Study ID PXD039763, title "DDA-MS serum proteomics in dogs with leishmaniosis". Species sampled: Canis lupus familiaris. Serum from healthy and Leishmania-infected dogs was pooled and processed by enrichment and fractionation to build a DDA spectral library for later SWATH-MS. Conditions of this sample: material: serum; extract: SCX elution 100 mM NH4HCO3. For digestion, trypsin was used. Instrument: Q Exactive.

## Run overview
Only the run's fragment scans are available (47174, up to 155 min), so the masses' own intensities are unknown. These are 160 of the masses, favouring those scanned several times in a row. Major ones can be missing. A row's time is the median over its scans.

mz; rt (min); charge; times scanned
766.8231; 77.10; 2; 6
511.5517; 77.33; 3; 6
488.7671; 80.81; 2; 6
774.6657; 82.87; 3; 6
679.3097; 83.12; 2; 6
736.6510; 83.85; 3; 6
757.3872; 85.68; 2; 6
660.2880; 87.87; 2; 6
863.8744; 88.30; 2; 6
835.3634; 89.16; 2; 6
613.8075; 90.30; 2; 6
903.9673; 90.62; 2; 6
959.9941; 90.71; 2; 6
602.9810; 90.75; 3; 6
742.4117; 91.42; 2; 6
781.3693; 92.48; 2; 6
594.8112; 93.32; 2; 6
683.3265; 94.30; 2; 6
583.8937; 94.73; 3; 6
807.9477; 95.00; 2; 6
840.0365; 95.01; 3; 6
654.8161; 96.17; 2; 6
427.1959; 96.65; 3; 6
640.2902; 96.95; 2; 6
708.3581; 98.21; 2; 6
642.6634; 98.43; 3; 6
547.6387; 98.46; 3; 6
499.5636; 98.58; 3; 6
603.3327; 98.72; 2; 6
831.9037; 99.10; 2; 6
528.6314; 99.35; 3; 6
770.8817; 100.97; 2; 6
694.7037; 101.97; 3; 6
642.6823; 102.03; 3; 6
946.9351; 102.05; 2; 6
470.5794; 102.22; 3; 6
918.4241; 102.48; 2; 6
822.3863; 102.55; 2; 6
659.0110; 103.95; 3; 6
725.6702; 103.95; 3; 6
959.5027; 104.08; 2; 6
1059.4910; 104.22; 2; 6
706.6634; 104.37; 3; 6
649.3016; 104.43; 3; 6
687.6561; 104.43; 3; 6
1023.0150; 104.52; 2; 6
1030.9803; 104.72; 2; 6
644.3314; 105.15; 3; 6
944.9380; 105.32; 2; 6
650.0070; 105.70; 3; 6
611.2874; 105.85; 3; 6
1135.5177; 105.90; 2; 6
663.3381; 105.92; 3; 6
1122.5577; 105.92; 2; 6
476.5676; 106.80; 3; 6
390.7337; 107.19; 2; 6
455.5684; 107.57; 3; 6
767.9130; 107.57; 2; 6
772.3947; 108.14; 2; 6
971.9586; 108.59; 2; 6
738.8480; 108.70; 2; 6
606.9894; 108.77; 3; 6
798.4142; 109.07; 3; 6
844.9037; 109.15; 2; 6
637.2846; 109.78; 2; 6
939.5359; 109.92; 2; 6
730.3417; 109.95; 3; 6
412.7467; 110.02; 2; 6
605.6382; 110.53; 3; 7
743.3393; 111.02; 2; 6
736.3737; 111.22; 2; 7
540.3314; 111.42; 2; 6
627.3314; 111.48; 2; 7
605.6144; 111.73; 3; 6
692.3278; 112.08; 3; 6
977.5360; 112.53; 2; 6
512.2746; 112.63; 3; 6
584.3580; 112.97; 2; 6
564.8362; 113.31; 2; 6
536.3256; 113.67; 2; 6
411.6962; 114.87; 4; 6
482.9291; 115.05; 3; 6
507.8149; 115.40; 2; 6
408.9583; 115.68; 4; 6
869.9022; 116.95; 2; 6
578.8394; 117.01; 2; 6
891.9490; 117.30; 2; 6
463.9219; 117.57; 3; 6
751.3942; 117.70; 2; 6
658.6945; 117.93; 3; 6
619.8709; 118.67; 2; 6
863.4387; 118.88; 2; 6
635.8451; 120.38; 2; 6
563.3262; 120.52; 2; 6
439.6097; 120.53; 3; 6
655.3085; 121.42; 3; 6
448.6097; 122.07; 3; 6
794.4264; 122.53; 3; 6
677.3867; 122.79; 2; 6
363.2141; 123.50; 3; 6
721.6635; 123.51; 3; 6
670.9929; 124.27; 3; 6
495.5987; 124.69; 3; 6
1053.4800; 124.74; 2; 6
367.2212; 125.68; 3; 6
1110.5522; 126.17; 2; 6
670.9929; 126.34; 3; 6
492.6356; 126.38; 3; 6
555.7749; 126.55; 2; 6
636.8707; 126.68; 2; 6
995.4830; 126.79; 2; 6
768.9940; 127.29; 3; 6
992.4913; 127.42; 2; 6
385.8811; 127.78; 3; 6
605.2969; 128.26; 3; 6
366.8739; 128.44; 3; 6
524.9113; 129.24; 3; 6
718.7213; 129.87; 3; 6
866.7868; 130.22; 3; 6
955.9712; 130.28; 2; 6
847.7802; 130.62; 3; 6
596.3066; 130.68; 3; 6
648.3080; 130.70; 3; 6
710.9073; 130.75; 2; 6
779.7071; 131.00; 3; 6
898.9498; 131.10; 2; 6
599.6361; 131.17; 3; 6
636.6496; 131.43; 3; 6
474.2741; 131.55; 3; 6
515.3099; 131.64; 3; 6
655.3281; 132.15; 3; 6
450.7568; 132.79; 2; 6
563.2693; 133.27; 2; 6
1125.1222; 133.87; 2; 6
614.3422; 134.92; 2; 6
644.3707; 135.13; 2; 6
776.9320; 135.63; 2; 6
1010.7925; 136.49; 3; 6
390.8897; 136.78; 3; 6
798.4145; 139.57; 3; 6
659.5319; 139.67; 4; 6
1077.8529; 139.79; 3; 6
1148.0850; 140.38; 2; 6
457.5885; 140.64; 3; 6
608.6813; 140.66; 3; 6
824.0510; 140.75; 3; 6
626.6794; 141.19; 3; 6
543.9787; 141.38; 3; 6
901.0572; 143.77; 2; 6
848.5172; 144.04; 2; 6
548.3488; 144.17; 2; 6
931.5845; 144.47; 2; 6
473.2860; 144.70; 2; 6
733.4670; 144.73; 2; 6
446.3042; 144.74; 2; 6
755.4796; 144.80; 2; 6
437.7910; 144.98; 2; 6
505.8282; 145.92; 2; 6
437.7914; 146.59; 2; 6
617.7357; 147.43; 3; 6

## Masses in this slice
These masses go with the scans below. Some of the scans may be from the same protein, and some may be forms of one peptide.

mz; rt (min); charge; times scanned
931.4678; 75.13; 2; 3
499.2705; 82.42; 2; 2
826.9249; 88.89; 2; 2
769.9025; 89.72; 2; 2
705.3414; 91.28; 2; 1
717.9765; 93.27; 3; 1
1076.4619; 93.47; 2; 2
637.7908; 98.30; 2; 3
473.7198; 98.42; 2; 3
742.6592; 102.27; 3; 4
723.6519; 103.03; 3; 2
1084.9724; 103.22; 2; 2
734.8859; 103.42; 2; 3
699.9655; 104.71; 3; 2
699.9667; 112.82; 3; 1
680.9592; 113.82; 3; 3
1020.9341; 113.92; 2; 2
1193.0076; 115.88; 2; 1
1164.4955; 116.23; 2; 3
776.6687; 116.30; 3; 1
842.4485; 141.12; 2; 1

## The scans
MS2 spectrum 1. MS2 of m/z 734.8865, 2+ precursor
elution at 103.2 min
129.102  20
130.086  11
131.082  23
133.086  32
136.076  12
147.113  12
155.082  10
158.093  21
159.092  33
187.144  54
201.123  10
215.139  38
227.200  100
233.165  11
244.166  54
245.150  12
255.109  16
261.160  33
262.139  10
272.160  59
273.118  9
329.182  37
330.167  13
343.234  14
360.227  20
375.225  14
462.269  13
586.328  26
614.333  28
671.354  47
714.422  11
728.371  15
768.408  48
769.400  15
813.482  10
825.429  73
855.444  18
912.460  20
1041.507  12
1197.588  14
Possible sequences:
#1 (+57.02)-TIGVWSPGPPIC(+57.02)K, 0.50
Fragment annotation: y1-H2O = 129.102, y1-NH3 = 130.086, a1 = 131.082, y1 = 147.113, imm. W = 159.092, a2 = 244.166, b2 = 272.160, b3 = 329.182, int(PGPPI) = 462.269, b5 = 614.333, y6 = 671.354, y7 = 768.408, b8 = 855.444, y9 = 1041.507, y11 = 1197.588

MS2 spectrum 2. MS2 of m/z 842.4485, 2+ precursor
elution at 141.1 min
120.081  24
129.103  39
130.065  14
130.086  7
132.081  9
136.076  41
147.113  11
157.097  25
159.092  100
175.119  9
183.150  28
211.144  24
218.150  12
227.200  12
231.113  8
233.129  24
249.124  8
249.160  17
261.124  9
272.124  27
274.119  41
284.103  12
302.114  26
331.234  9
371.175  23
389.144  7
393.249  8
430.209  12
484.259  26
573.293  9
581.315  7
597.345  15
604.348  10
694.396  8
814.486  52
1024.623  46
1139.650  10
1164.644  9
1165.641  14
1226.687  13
Possible sequences:
#1 GVDWSDPLPLC(+57.02)IIAK, 0.99
Fragment annotation: a2 = 129.103, y1-NH3 = 130.086, y1 = 147.113, b2 = 157.097, imm. W = 159.092, int(PL-CO) = 183.150, int(PL) = 211.144, y2 = 218.150, b3 = 272.124, int(WS) = 274.119, int(DW) = 302.114, y3 = 331.234, int(PLC(+57.02)) = 371.175, int(DWS) = 389.144, int(LPLC(+57.02)) = 484.259, int(PLPLC(+57.02)) = 581.315, int(PLC(+57.02)II) = 597.345, y5 = 604.348, int(PLPLC(+57.02)I) = 694.396, y7 = 814.486, y9 = 1024.623, y10 = 1139.650, y11 = 1226.687

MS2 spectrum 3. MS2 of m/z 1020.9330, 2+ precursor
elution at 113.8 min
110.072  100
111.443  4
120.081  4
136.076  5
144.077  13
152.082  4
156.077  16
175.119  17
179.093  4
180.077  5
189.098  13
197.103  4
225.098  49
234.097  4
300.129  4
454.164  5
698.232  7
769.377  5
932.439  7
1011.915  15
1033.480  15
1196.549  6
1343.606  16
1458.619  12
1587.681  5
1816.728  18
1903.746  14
Possible sequences:
#1 HSGGDEDFYTYGSSVTYR, 0.90
Fragment annotation: imm. H = 110.072, imm. F = 120.081, imm. Y = 136.076, y1 = 175.119, a2 = 197.103, b2 = 225.098, b5 = 454.164, b7 = 698.232, y7 = 769.377, y8 = 932.439, prec-H2O(2+) = 1011.915, y9 = 1033.480, y10 = 1196.549, y11 = 1343.606, y13 = 1587.681

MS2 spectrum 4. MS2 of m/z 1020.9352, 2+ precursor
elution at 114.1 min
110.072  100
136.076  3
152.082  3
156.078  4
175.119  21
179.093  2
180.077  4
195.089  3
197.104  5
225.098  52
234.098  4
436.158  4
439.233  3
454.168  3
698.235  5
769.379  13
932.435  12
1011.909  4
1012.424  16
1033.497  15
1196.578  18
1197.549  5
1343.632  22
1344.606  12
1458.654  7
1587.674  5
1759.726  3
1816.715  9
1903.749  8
Same precursor as scan 3 and at about the same time. The peaks in common include scan 3's b5, b7, y1, y7, y8, y9, y11 and y13.
Possible sequences:
#1 HSGGDEDFYTYGSSVTYR, 0.99
Fragment annotation: imm. H = 110.072, imm. Y = 136.076, y1 = 175.119, a2 = 197.104, b2 = 225.098, b5-H2O = 436.158, y3 = 439.233, b5 = 454.168, b7 = 698.235, y7 = 769.379, y8 = 932.435, prec-H2O(2+) = 1011.909, prec-NH3(2+) = 1012.424, y9 = 1033.497, y10 = 1196.578, y11 = 1343.632, y12 = 1458.654, y13 = 1587.674, y15 = 1759.726

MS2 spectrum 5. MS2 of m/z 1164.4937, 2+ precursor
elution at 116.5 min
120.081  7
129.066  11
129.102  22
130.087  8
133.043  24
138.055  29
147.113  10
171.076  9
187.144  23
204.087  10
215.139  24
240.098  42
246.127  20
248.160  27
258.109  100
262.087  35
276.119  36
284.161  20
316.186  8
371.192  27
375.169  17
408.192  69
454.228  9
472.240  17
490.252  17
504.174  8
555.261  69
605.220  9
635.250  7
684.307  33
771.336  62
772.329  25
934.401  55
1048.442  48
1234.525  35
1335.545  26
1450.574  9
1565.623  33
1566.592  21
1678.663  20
Possible sequences:
#1 SSTLTC(+57.02)LDDTWNYSEFC(+57.02)TK, 0.99
Fragment annotation: imm. F = 120.081, y1-H2O = 129.102, y1-NH3 = 130.087, imm. C(cam) = 133.043, y1 = 147.113, int(TL-CO) = 187.144, int(TL) = 215.139, y2 = 248.160, b3-H2O = 258.109, int(TC(+57.02)) = 262.087, b3 = 276.119, int(TLT) = 316.186, b4-H2O = 371.192, int(LTC(+57.02)) = 375.169, y3 = 408.192, b5-H2O = 472.240, b5 = 490.252, int(C(+57.02)LDD) = 504.174, y4 = 555.261, y5 = 684.307, y6 = 771.336, y7 = 934.401, y8 = 1048.442, y9 = 1234.525, y12 = 1565.623

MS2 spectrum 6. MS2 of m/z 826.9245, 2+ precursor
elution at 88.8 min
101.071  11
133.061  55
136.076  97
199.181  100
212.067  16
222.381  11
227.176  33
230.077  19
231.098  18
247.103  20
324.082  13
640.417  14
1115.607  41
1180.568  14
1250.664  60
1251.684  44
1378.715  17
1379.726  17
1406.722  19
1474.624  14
Possible sequences:
#1 IISGLRPTYNYQNN, 0.90
Fragment annotation: imm. Q = 101.071, y1 = 133.061, imm. Y = 136.076, a2 = 199.181, b2 = 227.176, y2-NH3 = 230.077, y2 = 247.103, b6 = 640.417, b10 = 1115.607, b12 = 1406.722

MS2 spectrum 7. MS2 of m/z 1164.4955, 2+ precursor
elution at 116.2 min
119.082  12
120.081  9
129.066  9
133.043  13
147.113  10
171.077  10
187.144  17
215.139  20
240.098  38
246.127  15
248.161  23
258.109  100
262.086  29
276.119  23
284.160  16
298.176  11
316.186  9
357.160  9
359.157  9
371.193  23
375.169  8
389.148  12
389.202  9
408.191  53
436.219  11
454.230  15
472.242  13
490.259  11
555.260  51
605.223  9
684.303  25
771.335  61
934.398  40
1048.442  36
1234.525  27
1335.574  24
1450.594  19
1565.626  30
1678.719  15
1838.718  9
Same precursor as scan 5 and at about the same time. The peaks in common include scan 5's y3, y4, y5, y6, y7, y8, y9 and y12.
Possible sequences:
#1 SSTLTC(+57.02)LDDTWNYSEFC(+57.02)TK, 0.99
Fragment annotation: imm. F = 120.081, imm. C(cam) = 133.043, y1 = 147.113, int(TL-CO) = 187.144, int(TL) = 215.139, y2 = 248.161, b3-H2O = 258.109, int(TC(+57.02)) = 262.086, b3 = 276.119, int(TLT-H2O) = 298.176, int(TLT) = 316.186, int(LTC(+57.02)-H2O) = 357.160, b4-H2O = 371.193, int(LTC(+57.02)) = 375.169, int(C(+57.02)LD) = 389.148, b4 = 389.202, y3 = 408.191, b5-H2O = 472.242, y4 = 555.260, y5 = 684.303, y6 = 771.335, y7 = 934.398, y8 = 1048.442, y9 = 1234.525, y10 = 1335.574, y11 = 1450.594, y12 = 1565.626, y13 = 1678.719

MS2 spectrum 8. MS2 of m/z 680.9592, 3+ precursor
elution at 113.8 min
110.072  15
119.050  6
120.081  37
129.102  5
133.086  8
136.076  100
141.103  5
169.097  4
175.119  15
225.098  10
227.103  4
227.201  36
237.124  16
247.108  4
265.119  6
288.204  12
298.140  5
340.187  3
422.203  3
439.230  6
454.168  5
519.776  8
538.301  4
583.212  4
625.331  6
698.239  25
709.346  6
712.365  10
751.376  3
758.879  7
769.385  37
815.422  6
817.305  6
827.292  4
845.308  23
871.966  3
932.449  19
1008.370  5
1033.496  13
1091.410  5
Same neutral mass as scan 4, at another charge and at about the same time. The peaks in common include scan 4's b2, b5, b7, y1, y3, y7, y8 and y9.
Possible sequences:
#1 HSGGDEDFYTYGSSVTYR, 0.99
Fragment annotation: imm. H = 110.072, imm. F = 120.081, imm. Y = 136.076, y1 = 175.119, b2 = 225.098, int(YT-CO) = 237.124, int(YT-H2O) = 247.108, int(YT) = 265.119, y3-NH3 = 422.203, y3 = 439.230, b5 = 454.168, y4 = 538.301, b6 = 583.212, y5 = 625.331, b7 = 698.239, y6 = 712.365, y7-H2O = 751.376, y7 = 769.385, b8-H2O = 827.292, b8 = 845.308, y8 = 932.449, b9 = 1008.370, y9 = 1033.496, b10-H2O = 1091.410

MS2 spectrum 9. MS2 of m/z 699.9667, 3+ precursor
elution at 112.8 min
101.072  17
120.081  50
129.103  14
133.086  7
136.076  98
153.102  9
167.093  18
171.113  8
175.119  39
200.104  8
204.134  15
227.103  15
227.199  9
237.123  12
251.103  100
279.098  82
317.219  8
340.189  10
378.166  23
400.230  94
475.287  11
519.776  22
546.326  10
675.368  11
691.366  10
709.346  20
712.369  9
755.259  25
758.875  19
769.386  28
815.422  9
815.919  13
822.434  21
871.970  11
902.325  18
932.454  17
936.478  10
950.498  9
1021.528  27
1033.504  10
Possible sequences:
#1 (+57.02)-HSGGDEDFYTYGSSVTYR, 0.15
#2 H(+57.02)SGGDEDFYTYGSSVTYR, 0.15
Fragment annotation (top candidate): imm. F = 120.081, imm. Y = 136.076, a1 = 167.093, y1 = 175.119, y6 = 712.369, b7 = 755.259, y7 = 769.386, b8 = 902.325, y8 = 932.454, y9 = 1033.504

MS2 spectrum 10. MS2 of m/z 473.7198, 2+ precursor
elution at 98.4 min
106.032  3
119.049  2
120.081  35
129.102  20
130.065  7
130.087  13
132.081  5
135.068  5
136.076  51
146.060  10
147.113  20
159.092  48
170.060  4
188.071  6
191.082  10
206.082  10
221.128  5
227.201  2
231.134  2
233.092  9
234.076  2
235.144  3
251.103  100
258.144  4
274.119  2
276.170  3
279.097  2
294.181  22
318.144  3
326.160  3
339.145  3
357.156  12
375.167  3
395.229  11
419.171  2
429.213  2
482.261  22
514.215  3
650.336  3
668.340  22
Possible sequences:
#1 DYWSTFK, 0.90
Fragment annotation: imm. F = 120.081, y1-H2O = 129.102, y1-NH3 = 130.087, imm. Y = 136.076, y1 = 147.113, imm. W = 159.092, a2 = 251.103, int(WS) = 274.119, y2-H2O = 276.170, b2 = 279.097, y2 = 294.181, y5-NH3(2+) = 326.160, int(WST-H2O) = 357.156, int(WST) = 375.167, y3 = 395.229, y4 = 482.261, y5-H2O = 650.336, y5 = 668.340

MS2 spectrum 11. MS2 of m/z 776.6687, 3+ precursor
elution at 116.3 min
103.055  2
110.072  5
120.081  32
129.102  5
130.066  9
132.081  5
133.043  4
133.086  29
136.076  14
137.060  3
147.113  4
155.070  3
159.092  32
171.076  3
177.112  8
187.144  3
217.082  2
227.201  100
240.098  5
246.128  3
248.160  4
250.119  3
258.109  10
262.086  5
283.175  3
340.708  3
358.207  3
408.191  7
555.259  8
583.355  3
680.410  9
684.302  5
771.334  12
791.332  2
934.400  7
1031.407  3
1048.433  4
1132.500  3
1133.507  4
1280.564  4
Same neutral mass as scan 7, in a different charge state and at about the same time. The peaks in common include that scan's y1, y2, y3, y4, y5, y6, y7 and y8.
Possible sequences:
#1 SSTLTC(+57.02)LDDTWNYSEFC(+57.02)TK, 0.90
Fragment annotation: imm. F = 120.081, y1-H2O = 129.102, imm. C(cam) = 133.043, imm. Y = 136.076, y1 = 147.113, imm. W = 159.092, y2 = 248.160, b3-H2O = 258.109, y3 = 408.191, y4 = 555.259, y5 = 684.302, y6 = 771.334, y7 = 934.400, y8-NH3 = 1031.407, y8 = 1048.433

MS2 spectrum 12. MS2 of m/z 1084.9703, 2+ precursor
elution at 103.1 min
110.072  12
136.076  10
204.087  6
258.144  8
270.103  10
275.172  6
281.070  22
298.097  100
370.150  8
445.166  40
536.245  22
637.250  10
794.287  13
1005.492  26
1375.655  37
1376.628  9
Possible sequences:
#1 C(+57.02)HFGYEPASDGPTTLTC(+57.02)QK, 0.90
Fragment annotation: imm. H = 110.072, imm. Y = 136.076, y2-NH3 = 258.144, a2 = 270.103, y2 = 275.172, b2 = 298.097, b3 = 445.166, y4 = 536.245, b6 = 794.287, y9 = 1005.492, y13 = 1375.655

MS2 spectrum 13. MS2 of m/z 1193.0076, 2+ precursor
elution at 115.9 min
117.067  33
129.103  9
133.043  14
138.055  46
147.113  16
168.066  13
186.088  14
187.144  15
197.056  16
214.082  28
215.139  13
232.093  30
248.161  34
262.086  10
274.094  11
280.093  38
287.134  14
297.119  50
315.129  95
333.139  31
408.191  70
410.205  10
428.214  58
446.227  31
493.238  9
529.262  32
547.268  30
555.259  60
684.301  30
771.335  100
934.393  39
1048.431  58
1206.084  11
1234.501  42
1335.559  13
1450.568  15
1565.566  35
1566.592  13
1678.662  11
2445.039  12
Compared with scan 11, this peptide measures about 57.02 Da heavier. Recurring here: that scan's y1, y2, y3, y4, y5, y6, y7 and y8.
Possible sequences:
#1 (+57.02)-SSTLTC(+57.02)LDDTWNYSEFC(+57.02)TK, 0.70
Fragment annotation: a1 = 117.067, y1-H2O = 129.103, imm. C(cam) = 133.043, y1 = 147.113, int(TL-CO) = 187.144, b2-H2O = 214.082, int(TL) = 215.139, b2 = 232.093, y2 = 248.161, int(TC(+57.02)) = 262.086, b3-H2O = 315.129, b3 = 333.139, y3 = 408.191, b4-H2O = 428.214, b4 = 446.227, b5-H2O = 529.262, b5 = 547.268, y4 = 555.259, y5 = 684.301, y6 = 771.335, y7 = 934.393, y8 = 1048.431, y9 = 1234.501, y10 = 1335.559, y11 = 1450.568

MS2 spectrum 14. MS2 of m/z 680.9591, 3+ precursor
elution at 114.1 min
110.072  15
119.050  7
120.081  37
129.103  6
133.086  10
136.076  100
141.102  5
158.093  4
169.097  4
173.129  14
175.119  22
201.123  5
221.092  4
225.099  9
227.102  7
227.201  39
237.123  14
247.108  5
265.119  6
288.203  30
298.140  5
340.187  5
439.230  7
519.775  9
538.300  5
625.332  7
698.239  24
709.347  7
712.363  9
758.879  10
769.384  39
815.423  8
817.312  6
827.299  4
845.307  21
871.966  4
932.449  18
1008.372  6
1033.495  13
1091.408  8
The same precursor as scan 8 and at about the same time. The peaks in common include scan 8's y1, y3, y4, y5, y6, y7, y8 and y9.
Possible sequences:
#1 HSGGDEDFYTYGSSVTYR, 0.99
Fragment annotation: imm. H = 110.072, imm. F = 120.081, imm. Y = 136.076, y1-NH3 = 158.093, int(VT-CO) = 173.129, y1 = 175.119, int(VT) = 201.123, int(YG) = 221.092, b2 = 225.099, int(YT-CO) = 237.123, int(YT-H2O) = 247.108, int(YT) = 265.119, y3 = 439.230, y4 = 538.300, y5 = 625.332, b7 = 698.239, y6 = 712.363, y7 = 769.384, a8 = 817.312, b8-H2O = 827.299, b8 = 845.307, y8 = 932.449, b9 = 1008.372, y9 = 1033.495, b10-H2O = 1091.408

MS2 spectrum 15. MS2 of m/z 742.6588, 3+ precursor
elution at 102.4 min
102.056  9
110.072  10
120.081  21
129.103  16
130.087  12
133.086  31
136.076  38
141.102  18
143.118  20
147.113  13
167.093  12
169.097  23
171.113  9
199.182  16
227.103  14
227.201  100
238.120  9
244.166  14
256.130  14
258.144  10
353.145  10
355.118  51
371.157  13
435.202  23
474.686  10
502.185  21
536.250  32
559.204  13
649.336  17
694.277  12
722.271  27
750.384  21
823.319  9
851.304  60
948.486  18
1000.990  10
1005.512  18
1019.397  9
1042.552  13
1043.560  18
Possible sequences:
#1 (+57.02)-C(+57.02)HFGYEPASDGPTTLTC(+57.02)QK, 0.45
#2 C(+57.02)H(+57.02)FGYEPASDGPTTLTC(+57.02)QK, 0.25
Fragment annotation (top candidate): imm. E = 102.056, imm. H = 110.072, imm. F = 120.081, y1-H2O = 129.103, y1-NH3 = 130.087, imm. Y = 136.076, int(PA-CO) = 141.102, y1 = 147.113, int(PA) = 169.097, int(EP) = 227.103, int(PAS-H2O) = 238.120, int(PAS) = 256.130, y2-NH3 = 258.144, b2 = 355.118, int(PASD) = 371.157, y3 = 435.202, b7(2+) = 474.686, b3 = 502.185, y4 = 536.250, b4 = 559.204, y5 = 649.336, a5 = 694.277, b5 = 722.271, y6 = 750.384, a6 = 823.319, b6 = 851.304, y8 = 948.486, y9 = 1005.512, b8 = 1019.397

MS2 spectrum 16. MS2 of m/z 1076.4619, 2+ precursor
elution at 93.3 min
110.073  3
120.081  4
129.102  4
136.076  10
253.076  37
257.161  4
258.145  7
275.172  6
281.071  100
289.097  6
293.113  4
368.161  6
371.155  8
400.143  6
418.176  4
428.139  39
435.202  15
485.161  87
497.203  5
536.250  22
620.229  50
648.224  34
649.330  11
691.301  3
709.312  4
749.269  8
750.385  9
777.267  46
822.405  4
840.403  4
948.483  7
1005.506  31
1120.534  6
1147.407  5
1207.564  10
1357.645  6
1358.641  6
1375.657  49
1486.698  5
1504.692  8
Compared with scan 12, this peptide measures about 17.02 Da lighter. Shared peaks include that scan's y2, y4, y9 and y13. Moved by the same mass: scan 12's b3 to 428.139, b6 to 777.267.
Possible sequences:
#1 C(+39.99)HFGYEPASDGPTTLTC(+57.02)QK, 0.75
Fragment annotation: imm. H = 110.073, imm. F = 120.081, y1-H2O = 129.102, imm. Y = 136.076, a2 = 253.076, y2-H2O = 257.161, y2-NH3 = 258.145, y2 = 275.172, b2 = 281.071, int(C(+57.02)Q) = 289.097, int(YE) = 293.113, int(FGY) = 368.161, int(PASD) = 371.155, a3 = 400.143, y3-NH3 = 418.176, b3 = 428.139, y3 = 435.202, b4 = 485.161, int(FGYE) = 497.203, y4 = 536.250, a5 = 620.229, b5 = 648.224, y5 = 649.330, a6 = 749.269, y6 = 750.385, b6 = 777.267, y8 = 948.483, y9 = 1005.506, y10 = 1120.534, b10 = 1147.407, y11 = 1207.564, y13-H2O = 1357.645, y13-H2O M+1 = 1358.641, y13 = 1375.657, y14-H2O = 1486.698, y14 = 1504.692

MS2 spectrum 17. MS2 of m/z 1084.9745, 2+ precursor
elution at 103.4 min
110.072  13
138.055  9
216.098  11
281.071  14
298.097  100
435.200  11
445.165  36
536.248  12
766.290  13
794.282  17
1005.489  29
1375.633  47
Same precursor as scan 12 and at about the same time. Shared peaks include that scan's b2, b3, b6, y4, y9 and y13.
Possible sequences:
#1 C(+57.02)HFGYEPASDGPTTLTC(+57.02)QK, 0.90
Fragment annotation: imm. H = 110.072, b2 = 298.097, y3 = 435.200, b3 = 445.165, y4 = 536.248, a6 = 766.290, b6 = 794.282, y9 = 1005.489, y13 = 1375.633

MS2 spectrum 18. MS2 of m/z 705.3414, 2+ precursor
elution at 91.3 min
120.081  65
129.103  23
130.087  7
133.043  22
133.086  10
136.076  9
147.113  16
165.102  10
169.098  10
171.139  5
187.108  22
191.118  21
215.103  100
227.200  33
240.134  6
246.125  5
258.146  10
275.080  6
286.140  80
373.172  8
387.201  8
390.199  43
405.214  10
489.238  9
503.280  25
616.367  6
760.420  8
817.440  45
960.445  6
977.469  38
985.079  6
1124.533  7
Possible sequences:
#1 VDAFC(+57.02)GGSIINEK, 0.99
Fragment annotation: imm. F = 120.081, y1-H2O = 129.103, y1-NH3 = 130.087, imm. C(cam) = 133.043, y1 = 147.113, a2 = 187.108, b2 = 215.103, a3 = 258.146, int(C(+57.02)GG) = 275.080, b3 = 286.140, y3-NH3 = 373.172, y3 = 390.199, y9(2+) = 489.238, y4 = 503.280, y5 = 616.367, y7 = 760.420, y8 = 817.440, y9-NH3 = 960.445, y9 = 977.469, y10 = 1124.533

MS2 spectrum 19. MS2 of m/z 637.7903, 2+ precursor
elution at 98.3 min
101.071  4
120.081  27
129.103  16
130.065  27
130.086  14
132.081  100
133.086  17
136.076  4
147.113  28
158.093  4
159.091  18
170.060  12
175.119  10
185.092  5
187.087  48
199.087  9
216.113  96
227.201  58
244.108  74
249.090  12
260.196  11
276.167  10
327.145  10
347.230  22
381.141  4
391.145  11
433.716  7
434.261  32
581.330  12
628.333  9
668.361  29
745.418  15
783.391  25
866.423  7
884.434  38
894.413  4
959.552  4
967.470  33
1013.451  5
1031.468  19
Possible sequences:
#1 GWM(+15.99)TDSFSSLK, 0.99
Fragment annotation: imm. F = 120.081, y1-H2O = 129.103, y1-NH3 = 130.086, y1 = 147.113, imm. W = 159.091, a2 = 216.113, b2 = 244.108, int(M(+15.99)T) = 249.090, y2 = 260.196, b3-CH4SO = 327.145, y3 = 347.230, b3 = 391.145, y8-H2O(2+) = 433.716, y4 = 434.261, y5 = 581.330, y6 = 668.361, y7 = 783.391, y8-H2O = 866.423, y8 = 884.434, y9-CH4SO = 967.470, y9-H2O = 1013.451, y9 = 1031.468

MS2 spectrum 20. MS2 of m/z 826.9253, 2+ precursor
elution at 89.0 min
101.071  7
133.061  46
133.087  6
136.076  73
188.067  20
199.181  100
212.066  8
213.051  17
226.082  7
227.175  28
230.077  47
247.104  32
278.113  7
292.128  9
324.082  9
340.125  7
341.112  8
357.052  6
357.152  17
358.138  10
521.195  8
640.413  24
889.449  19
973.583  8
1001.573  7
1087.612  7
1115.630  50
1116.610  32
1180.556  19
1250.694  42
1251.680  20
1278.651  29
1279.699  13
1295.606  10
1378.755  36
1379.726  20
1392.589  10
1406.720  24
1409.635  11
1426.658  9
Same precursor as scan 6 and at about the same time. The peaks in common include scan 6's b2, b6, b10, b12, y1 and y2.
Possible sequences:
#1 IISGLRPTYNYQNN, 0.90
Fragment annotation: imm. Q = 101.071, y1 = 133.061, imm. Y = 136.076, a2 = 199.181, b2 = 227.175, y2-NH3 = 230.077, y2 = 247.104, int(YN) = 278.113, int(YQ) = 292.128, y3-H2O = 357.152, y3-NH3 = 358.138, y4-NH3 = 521.195, b6 = 640.413, a9 = 973.583, b9 = 1001.573, b10 = 1115.630, a12 = 1378.755, b12 = 1406.720, y12-NH3 = 1409.635, y12 = 1426.658

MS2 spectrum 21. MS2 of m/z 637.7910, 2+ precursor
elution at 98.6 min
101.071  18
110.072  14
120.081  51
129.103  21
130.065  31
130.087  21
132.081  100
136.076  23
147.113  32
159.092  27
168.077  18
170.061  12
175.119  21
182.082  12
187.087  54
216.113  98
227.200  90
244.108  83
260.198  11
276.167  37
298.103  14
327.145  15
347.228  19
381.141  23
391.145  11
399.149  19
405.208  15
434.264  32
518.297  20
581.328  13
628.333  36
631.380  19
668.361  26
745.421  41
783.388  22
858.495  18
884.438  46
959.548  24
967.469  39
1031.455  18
The same precursor as scan 19 and at about the same time. The peaks in common include that scan's y1, y2, y3, y4, y5, y6, y7 and y8.
Possible sequences:
#1 GWM(+15.99)TDSFSSLK, 0.99
Fragment annotation: imm. F = 120.081, y1-H2O = 129.103, y1-NH3 = 130.087, y1 = 147.113, imm. W = 159.092, a2 = 216.113, b2 = 244.108, y2 = 260.198, b3-CH4SO = 327.145, y3 = 347.228, b3 = 391.145, y4 = 434.264, y5 = 581.328, y6 = 668.361, y7 = 783.388, y8 = 884.438, y9-CH4SO = 967.469

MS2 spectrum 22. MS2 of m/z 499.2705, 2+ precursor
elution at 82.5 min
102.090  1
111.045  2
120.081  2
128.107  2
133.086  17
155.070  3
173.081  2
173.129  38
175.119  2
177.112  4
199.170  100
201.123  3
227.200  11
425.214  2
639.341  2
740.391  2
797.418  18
Possible sequences:
#1 SIGTTLSYR, 0.99
Fragment annotation: a2 = 173.129, y1 = 175.119, b2 = 201.123, y3 = 425.214, y5 = 639.341, y6 = 740.391, y7 = 797.418

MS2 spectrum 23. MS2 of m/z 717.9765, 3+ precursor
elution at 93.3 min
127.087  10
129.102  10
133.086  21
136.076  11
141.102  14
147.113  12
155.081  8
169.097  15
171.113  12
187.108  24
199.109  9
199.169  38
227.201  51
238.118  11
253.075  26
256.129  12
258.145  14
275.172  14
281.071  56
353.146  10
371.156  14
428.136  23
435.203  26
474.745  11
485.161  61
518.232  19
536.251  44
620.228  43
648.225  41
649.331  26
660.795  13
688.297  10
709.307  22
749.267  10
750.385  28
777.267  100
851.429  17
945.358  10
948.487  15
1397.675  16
Relative to scan 12, this peptide measures about 17.02 Da lighter. The peaks in common include scan 12's y2 and y4. Shifted by that mass: that scan's b2 to 281.071, b6 to 777.267.
Possible sequences:
#1 C(+39.99)HFGYEPASDGPTTLTC(+57.02)QK, 0.75
Fragment annotation: int(GP-CO) = 127.087, y1-H2O = 129.102, imm. Y = 136.076, int(PA-CO) = 141.102, y1 = 147.113, int(GP) = 155.081, int(PA) = 169.097, int(PT-CO) = 171.113, int(PT) = 199.109, int(PAS-H2O) = 238.118, a2 = 253.075, int(PAS) = 256.129, y2-NH3 = 258.145, y2 = 275.172, b2 = 281.071, int(PASD) = 371.156, b3 = 428.136, y3 = 435.203, y8(2+) = 474.745, b4 = 485.161, y4 = 536.251, a5 = 620.228, b5 = 648.225, y5 = 649.331, a6 = 749.267, y6 = 750.385, b6 = 777.267, y7 = 851.429, b8 = 945.358, y8 = 948.487

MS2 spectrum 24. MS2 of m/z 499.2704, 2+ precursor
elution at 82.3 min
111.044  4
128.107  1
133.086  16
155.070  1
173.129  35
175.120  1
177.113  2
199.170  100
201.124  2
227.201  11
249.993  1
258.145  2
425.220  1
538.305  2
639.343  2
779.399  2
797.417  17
The same precursor as scan 22 and at about the same time. Recurring here: scan 22's b2, y1, y3, y5 and y7.
Possible sequences:
#1 SIGTTLSYR, 0.99
Fragment annotation: a2 = 173.129, y1 = 175.120, b2 = 201.124, b3 = 258.145, y3 = 425.220, y4 = 538.305, y5 = 639.343, y7-H2O = 779.399, y7 = 797.417

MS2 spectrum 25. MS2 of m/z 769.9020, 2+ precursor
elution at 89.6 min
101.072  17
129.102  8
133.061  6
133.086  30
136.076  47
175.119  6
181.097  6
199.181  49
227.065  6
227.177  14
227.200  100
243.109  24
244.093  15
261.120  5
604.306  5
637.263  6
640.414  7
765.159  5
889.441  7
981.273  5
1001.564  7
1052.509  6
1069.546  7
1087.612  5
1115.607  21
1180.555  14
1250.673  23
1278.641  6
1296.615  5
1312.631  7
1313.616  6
Relative to scan 6, the neutral mass is about 114.04 Da lighter. Recurring here: scan 6's b2, b6, b10 and y1.
Possible sequences:
#1 IISGLRPTYNYQN, 0.99
Fragment annotation: imm. Q = 101.072, y1 = 133.061, imm. Y = 136.076, a2 = 199.181, b2 = 227.177, y2-H2O = 243.109, y2-NH3 = 244.093, y2 = 261.120, y10-H2O(2+) = 604.306, b6 = 640.414, b9 = 1001.564, b10 = 1115.607, y11 = 1312.631

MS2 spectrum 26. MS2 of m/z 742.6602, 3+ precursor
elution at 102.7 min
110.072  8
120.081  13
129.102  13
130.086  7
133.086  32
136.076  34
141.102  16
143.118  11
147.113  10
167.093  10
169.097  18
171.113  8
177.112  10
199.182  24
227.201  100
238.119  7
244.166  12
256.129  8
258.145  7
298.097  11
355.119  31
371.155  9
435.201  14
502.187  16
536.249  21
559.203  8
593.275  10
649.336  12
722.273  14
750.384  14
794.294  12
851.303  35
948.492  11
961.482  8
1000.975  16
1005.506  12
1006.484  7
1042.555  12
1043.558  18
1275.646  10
Possible sequences:
#1 (+57.02)-C(+57.02)HFGYEPASDGPTTLTC(+57.02)QK, 0.45
#2 C(+57.02)H(+57.02)FGYEPASDGPTTLTC(+57.02)QK, 0.25
Fragment annotation (top candidate): imm. H = 110.072, imm. F = 120.081, y1-H2O = 129.102, y1-NH3 = 130.086, imm. Y = 136.076, int(PA-CO) = 141.102, y1 = 147.113, int(PA) = 169.097, int(PAS-H2O) = 238.119, int(PAS) = 256.129, y2-NH3 = 258.145, b2 = 355.119, int(PASD) = 371.155, y3 = 435.201, b3 = 502.187, y4 = 536.249, y5 = 649.336, b5 = 722.273, y6 = 750.384, y8 = 948.492, y9 = 1005.506

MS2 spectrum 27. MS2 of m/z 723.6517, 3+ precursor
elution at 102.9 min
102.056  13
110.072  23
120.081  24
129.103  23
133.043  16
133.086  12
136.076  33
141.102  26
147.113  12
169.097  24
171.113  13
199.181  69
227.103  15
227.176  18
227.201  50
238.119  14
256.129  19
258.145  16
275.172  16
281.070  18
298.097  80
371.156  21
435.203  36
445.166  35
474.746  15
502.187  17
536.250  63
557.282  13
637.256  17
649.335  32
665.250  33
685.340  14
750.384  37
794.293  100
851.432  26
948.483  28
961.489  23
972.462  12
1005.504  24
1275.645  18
Same neutral mass as scan 17, at another charge and at about the same time. Shared peaks include that scan's b2, b3, b6, y3, y4 and y9.
Possible sequences:
#1 C(+57.02)HFGYEPASDGPTTLTC(+57.02)QK, 0.99
Fragment annotation: imm. E = 102.056, imm. H = 110.072, imm. F = 120.081, y1-H2O = 129.103, a1 = 133.043, imm. Y = 136.076, int(PA-CO) = 141.102, y1 = 147.113, int(PA) = 169.097, int(EP) = 227.103, int(PAS-H2O) = 238.119, int(PAS) = 256.129, y2-NH3 = 258.145, y2 = 275.172, b2 = 298.097, int(PASD) = 371.156, y3 = 435.203, b3 = 445.166, y8(2+) = 474.746, b4 = 502.187, y4 = 536.250, a5 = 637.256, y5 = 649.335, b5 = 665.250, y6 = 750.384, b6 = 794.293, y7 = 851.432, y8 = 948.483, y9 = 1005.504
Probably co-isolated: LISVDTEHSNIYLQNGPNR (3+), giving b2 = 227.176, y5 = 557.282, y6 = 685.340, y8 = 961.489, y11 = 1275.645

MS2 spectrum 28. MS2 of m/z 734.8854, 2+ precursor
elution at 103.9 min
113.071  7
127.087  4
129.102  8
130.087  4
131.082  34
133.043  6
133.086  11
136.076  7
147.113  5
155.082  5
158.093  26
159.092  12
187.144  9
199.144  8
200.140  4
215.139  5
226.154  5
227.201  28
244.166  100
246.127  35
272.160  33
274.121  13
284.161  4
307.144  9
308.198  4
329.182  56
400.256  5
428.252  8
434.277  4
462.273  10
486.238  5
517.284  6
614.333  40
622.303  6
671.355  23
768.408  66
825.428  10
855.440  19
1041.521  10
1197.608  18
Possible sequences:
#1 (+57.02)-TIGVWSPGPPIC(+57.02)K, 0.70
Fragment annotation: int(PG-CO) = 127.087, y1-H2O = 129.102, y1-NH3 = 130.087, a1 = 131.082, imm. C(cam) = 133.043, y1 = 147.113, int(PG) = 155.082, imm. W = 159.092, a2 = 244.166, b2 = 272.160, int(WS) = 274.121, y2 = 307.144, int(PPI) = 308.198, b3 = 329.182, a4 = 400.256, b4 = 428.252, int(PGPPI) = 462.273, y4 = 517.284, b5 = 614.333, int(PGPPIC(+57.02)) = 622.303, y6 = 671.355, y7 = 768.408, b8 = 855.440, y9 = 1041.521, y11 = 1197.608

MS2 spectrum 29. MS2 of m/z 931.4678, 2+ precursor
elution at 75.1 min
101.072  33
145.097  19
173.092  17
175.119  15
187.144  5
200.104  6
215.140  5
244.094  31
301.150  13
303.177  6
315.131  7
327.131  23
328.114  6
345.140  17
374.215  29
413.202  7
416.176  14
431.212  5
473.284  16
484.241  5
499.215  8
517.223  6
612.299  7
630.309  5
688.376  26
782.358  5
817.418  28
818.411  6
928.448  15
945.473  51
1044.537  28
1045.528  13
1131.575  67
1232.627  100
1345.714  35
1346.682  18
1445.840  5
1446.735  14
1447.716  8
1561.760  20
Possible sequences:
#1 TAQDTLTSVQESQVAQR, 0.99
Fragment annotation: imm. Q = 101.072, a2 = 145.097, b2 = 173.092, y1 = 175.119, int(TL-CO) = 187.144, int(AQ) = 200.104, int(TL) = 215.140, int(QD) = 244.094, b3 = 301.150, y2 = 303.177, int(AQD) = 315.131, int(QDT-H2O) = 327.131, int(QDT) = 345.140, y3 = 374.215, b4 = 416.176, int(DTLT) = 431.212, y4 = 473.284, b5-H2O = 499.215, b5 = 517.223, b6-H2O = 612.299, b6 = 630.309, y6 = 688.376, y7 = 817.418, y8-NH3 = 928.448, y8 = 945.473, y9 = 1044.537, b10 = 1045.528, y10 = 1131.575, y11 = 1232.627, y12 = 1345.714, y13 = 1446.735, y14 = 1561.760

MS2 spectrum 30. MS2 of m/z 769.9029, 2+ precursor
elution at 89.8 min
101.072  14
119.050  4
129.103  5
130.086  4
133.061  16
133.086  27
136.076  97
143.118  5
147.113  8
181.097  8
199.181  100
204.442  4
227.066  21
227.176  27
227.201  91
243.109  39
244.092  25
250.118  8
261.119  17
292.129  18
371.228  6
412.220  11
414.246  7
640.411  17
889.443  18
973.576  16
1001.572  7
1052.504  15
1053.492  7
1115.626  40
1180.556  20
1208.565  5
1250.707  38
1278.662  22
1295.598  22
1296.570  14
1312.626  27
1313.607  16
Same precursor as scan 25 and at about the same time. Shared peaks include scan 25's b2, b6, b9, b10, y1, y2 and y11.
Possible sequences:
#1 IISGLRPTYNYQN, 0.99
Fragment annotation: imm. Q = 101.072, y1 = 133.061, imm. Y = 136.076, a2 = 199.181, b2 = 227.176, y2-H2O = 243.109, y2-NH3 = 244.092, y2 = 261.119, int(YQ) = 292.129, b4 = 371.228, int(SGLR) = 414.246, b6 = 640.411, a9 = 973.576, b9 = 1001.572, b10 = 1115.626, y10-NH3 = 1208.565, b11 = 1278.662, y11-NH3 = 1295.598, y11 = 1312.626

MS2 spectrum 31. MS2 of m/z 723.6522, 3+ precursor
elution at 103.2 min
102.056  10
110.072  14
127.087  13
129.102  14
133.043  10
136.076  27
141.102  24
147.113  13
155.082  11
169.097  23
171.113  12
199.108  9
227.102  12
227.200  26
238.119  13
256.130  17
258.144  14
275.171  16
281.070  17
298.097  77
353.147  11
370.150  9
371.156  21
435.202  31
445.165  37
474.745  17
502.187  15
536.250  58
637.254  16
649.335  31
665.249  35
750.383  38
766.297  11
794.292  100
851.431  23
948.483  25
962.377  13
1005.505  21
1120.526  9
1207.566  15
The same neutral mass as scan 17, at another charge and at about the same time. Recurring here: that scan's b2, b3, b6, y3, y4 and y9.
Possible sequences:
#1 C(+57.02)HFGYEPASDGPTTLTC(+57.02)QK, 0.99
Fragment annotation: imm. E = 102.056, imm. H = 110.072, int(GP-CO) = 127.087, y1-H2O = 129.102, a1 = 133.043, imm. Y = 136.076, int(PA-CO) = 141.102, y1 = 147.113, int(GP) = 155.082, int(PA) = 169.097, int(PT-CO) = 171.113, int(PT) = 199.108, int(EP) = 227.102, int(PAS-H2O) = 238.119, int(PAS) = 256.130, y2-NH3 = 258.144, y2 = 275.171, b2 = 298.097, int(PASD) = 371.156, y3 = 435.202, b3 = 445.165, y8(2+) = 474.745, b4 = 502.187, y4 = 536.250, a5 = 637.254, y5 = 649.335, b5 = 665.249, y6 = 750.383, a6 = 766.297, b6 = 794.292, y7 = 851.431, y8 = 948.483, b8 = 962.377, y9 = 1005.505, y10 = 1120.526, y11 = 1207.566

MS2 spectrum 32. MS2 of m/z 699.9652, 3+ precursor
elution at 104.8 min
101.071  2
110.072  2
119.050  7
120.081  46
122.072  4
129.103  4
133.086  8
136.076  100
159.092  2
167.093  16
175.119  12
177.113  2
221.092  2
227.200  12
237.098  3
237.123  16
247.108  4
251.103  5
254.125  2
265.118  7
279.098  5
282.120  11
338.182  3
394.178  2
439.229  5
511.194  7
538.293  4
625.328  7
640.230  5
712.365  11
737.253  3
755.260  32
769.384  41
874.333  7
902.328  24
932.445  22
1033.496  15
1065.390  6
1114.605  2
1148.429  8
Relative to scan 4, this peptide measures about 57.02 Da heavier. The peaks in common include that scan's y1, y3, y7, y8 and y9. Moved by the same mass: that scan's b2 to 282.120, b5 to 511.194, b7 to 755.260.
Possible sequences:
#1 H(+57.02)SGGDEDFYTYGSSVTYR, 0.55
#2 (+57.02)-HSGGDEDFYTYGSSVTYR, 0.15
Fragment annotation (top candidate): imm. H = 110.072, imm. F = 120.081, imm. Y = 136.076, a1 = 167.093, y1 = 175.119, int(YG) = 221.092, int(YT-CO) = 237.123, int(YT-H2O) = 247.108, a2 = 254.125, int(YT) = 265.118, b2 = 282.120, y2 = 338.182, y3 = 439.229, b5 = 511.194, y4 = 538.293, y5 = 625.328, b6 = 640.230, y6 = 712.365, b7-H2O = 737.253, b7 = 755.260, y7 = 769.384, a8 = 874.333, b8 = 902.328, y8 = 932.445, y9 = 1033.496, b9 = 1065.390, b10-H2O = 1148.429

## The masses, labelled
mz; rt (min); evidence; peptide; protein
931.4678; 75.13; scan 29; TAQDTLTSVQESQVAQR; APOC3
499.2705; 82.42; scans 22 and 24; SIGTTLSYR; Complement component 4 binding protein alpha (A0A8C0YYV5)
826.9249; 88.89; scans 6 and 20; IISGLRPTYNYQNN; Complement component 4 binding protein alpha (A0A8C0YYV5)
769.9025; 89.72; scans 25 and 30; IISGLRPTYNYQN; Complement component 4 binding protein alpha (A0A8C0YYV5)
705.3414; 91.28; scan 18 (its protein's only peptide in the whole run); VDAFC(+57.02)GGSIINEK; F9 (rests on one peptide)
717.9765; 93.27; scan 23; C(+39.99)HFGYEPASDGPTTLTC(+57.02)QK (uncertain); Complement component 4 binding protein alpha (A0A8C0YYV5), if the peptide is right
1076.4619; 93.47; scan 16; C(+39.99)HFGYEPASDGPTTLTC(+57.02)QK (uncertain); Complement component 4 binding protein alpha (A0A8C0YYV5), if the peptide is right
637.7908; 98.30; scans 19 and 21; GWM(+15.99)TDSFSSLK; APOC3
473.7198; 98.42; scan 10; DYWSTFK; APOC3
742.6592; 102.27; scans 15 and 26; (+57.02)-C(+57.02)HFGYEPASDGPTTLTC(+57.02)QK (only a guess); Complement component 4 binding protein alpha (A0A8C0YYV5), if the peptide is right
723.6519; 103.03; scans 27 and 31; C(+57.02)HFGYEPASDGPTTLTC(+57.02)QK; Complement component 4 binding protein alpha (A0A8C0YYV5)
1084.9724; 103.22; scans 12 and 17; C(+57.02)HFGYEPASDGPTTLTC(+57.02)QK; Complement component 4 binding protein alpha (A0A8C0YYV5)
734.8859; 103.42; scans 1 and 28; (+57.02)-TIGVWSPGPPIC(+57.02)K (uncertain); Complement component 4 binding protein alpha (A0A8C0YYV5), if the peptide is right
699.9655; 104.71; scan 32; H(+57.02)SGGDEDFYTYGSSVTYR (uncertain); Complement component 4 binding protein alpha (A0A8C0YYV5), if the peptide is right
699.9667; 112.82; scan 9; (+57.02)-HSGGDEDFYTYGSSVTYR (only a guess); Complement component 4 binding protein alpha (A0A8C0YYV5), if the peptide is right
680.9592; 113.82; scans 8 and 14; HSGGDEDFYTYGSSVTYR; Complement component 4 binding protein alpha (A0A8C0YYV5)
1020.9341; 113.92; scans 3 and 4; HSGGDEDFYTYGSSVTYR; Complement component 4 binding protein alpha (A0A8C0YYV5)
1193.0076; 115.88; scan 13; (+57.02)-SSTLTC(+57.02)LDDTWNYSEFC(+57.02)TK (uncertain); Complement component 4 binding protein alpha (A0A8C0YYV5), if the peptide is right
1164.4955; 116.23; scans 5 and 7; SSTLTC(+57.02)LDDTWNYSEFC(+57.02)TK; Complement component 4 binding protein alpha (A0A8C0YYV5)
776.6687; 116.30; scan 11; SSTLTC(+57.02)LDDTWNYSEFC(+57.02)TK; Complement component 4 binding protein alpha (A0A8C0YYV5)
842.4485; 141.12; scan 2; GVDWSDPLPLC(+57.02)IIAK; Complement component 4 binding protein alpha (A0A8C0YYV5)

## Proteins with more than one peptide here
- Scans 2, 3, 4, 5, 6, 7, 8, 11, 12, 14, 17, 20, 22, 24, 25, 27, 30 and 31: 7 peptides of Complement component 4 binding protein alpha (LOC100855476, A0A8C0YYV5). These scans cover residues 98-116, 166-180, 192-209, 256-269 and 332-359 of its 606 residues. Scans 1, 9, 13, 15, 16, 23, 26, 28 and 32 may belong here too.
- Scans 10, 19, 21 and 29: 3 peptides of Apolipoprotein C-III (APOC3, A0A8P0PGY8). These scans cover residues 229-245 and 248-265 of its 287 residues.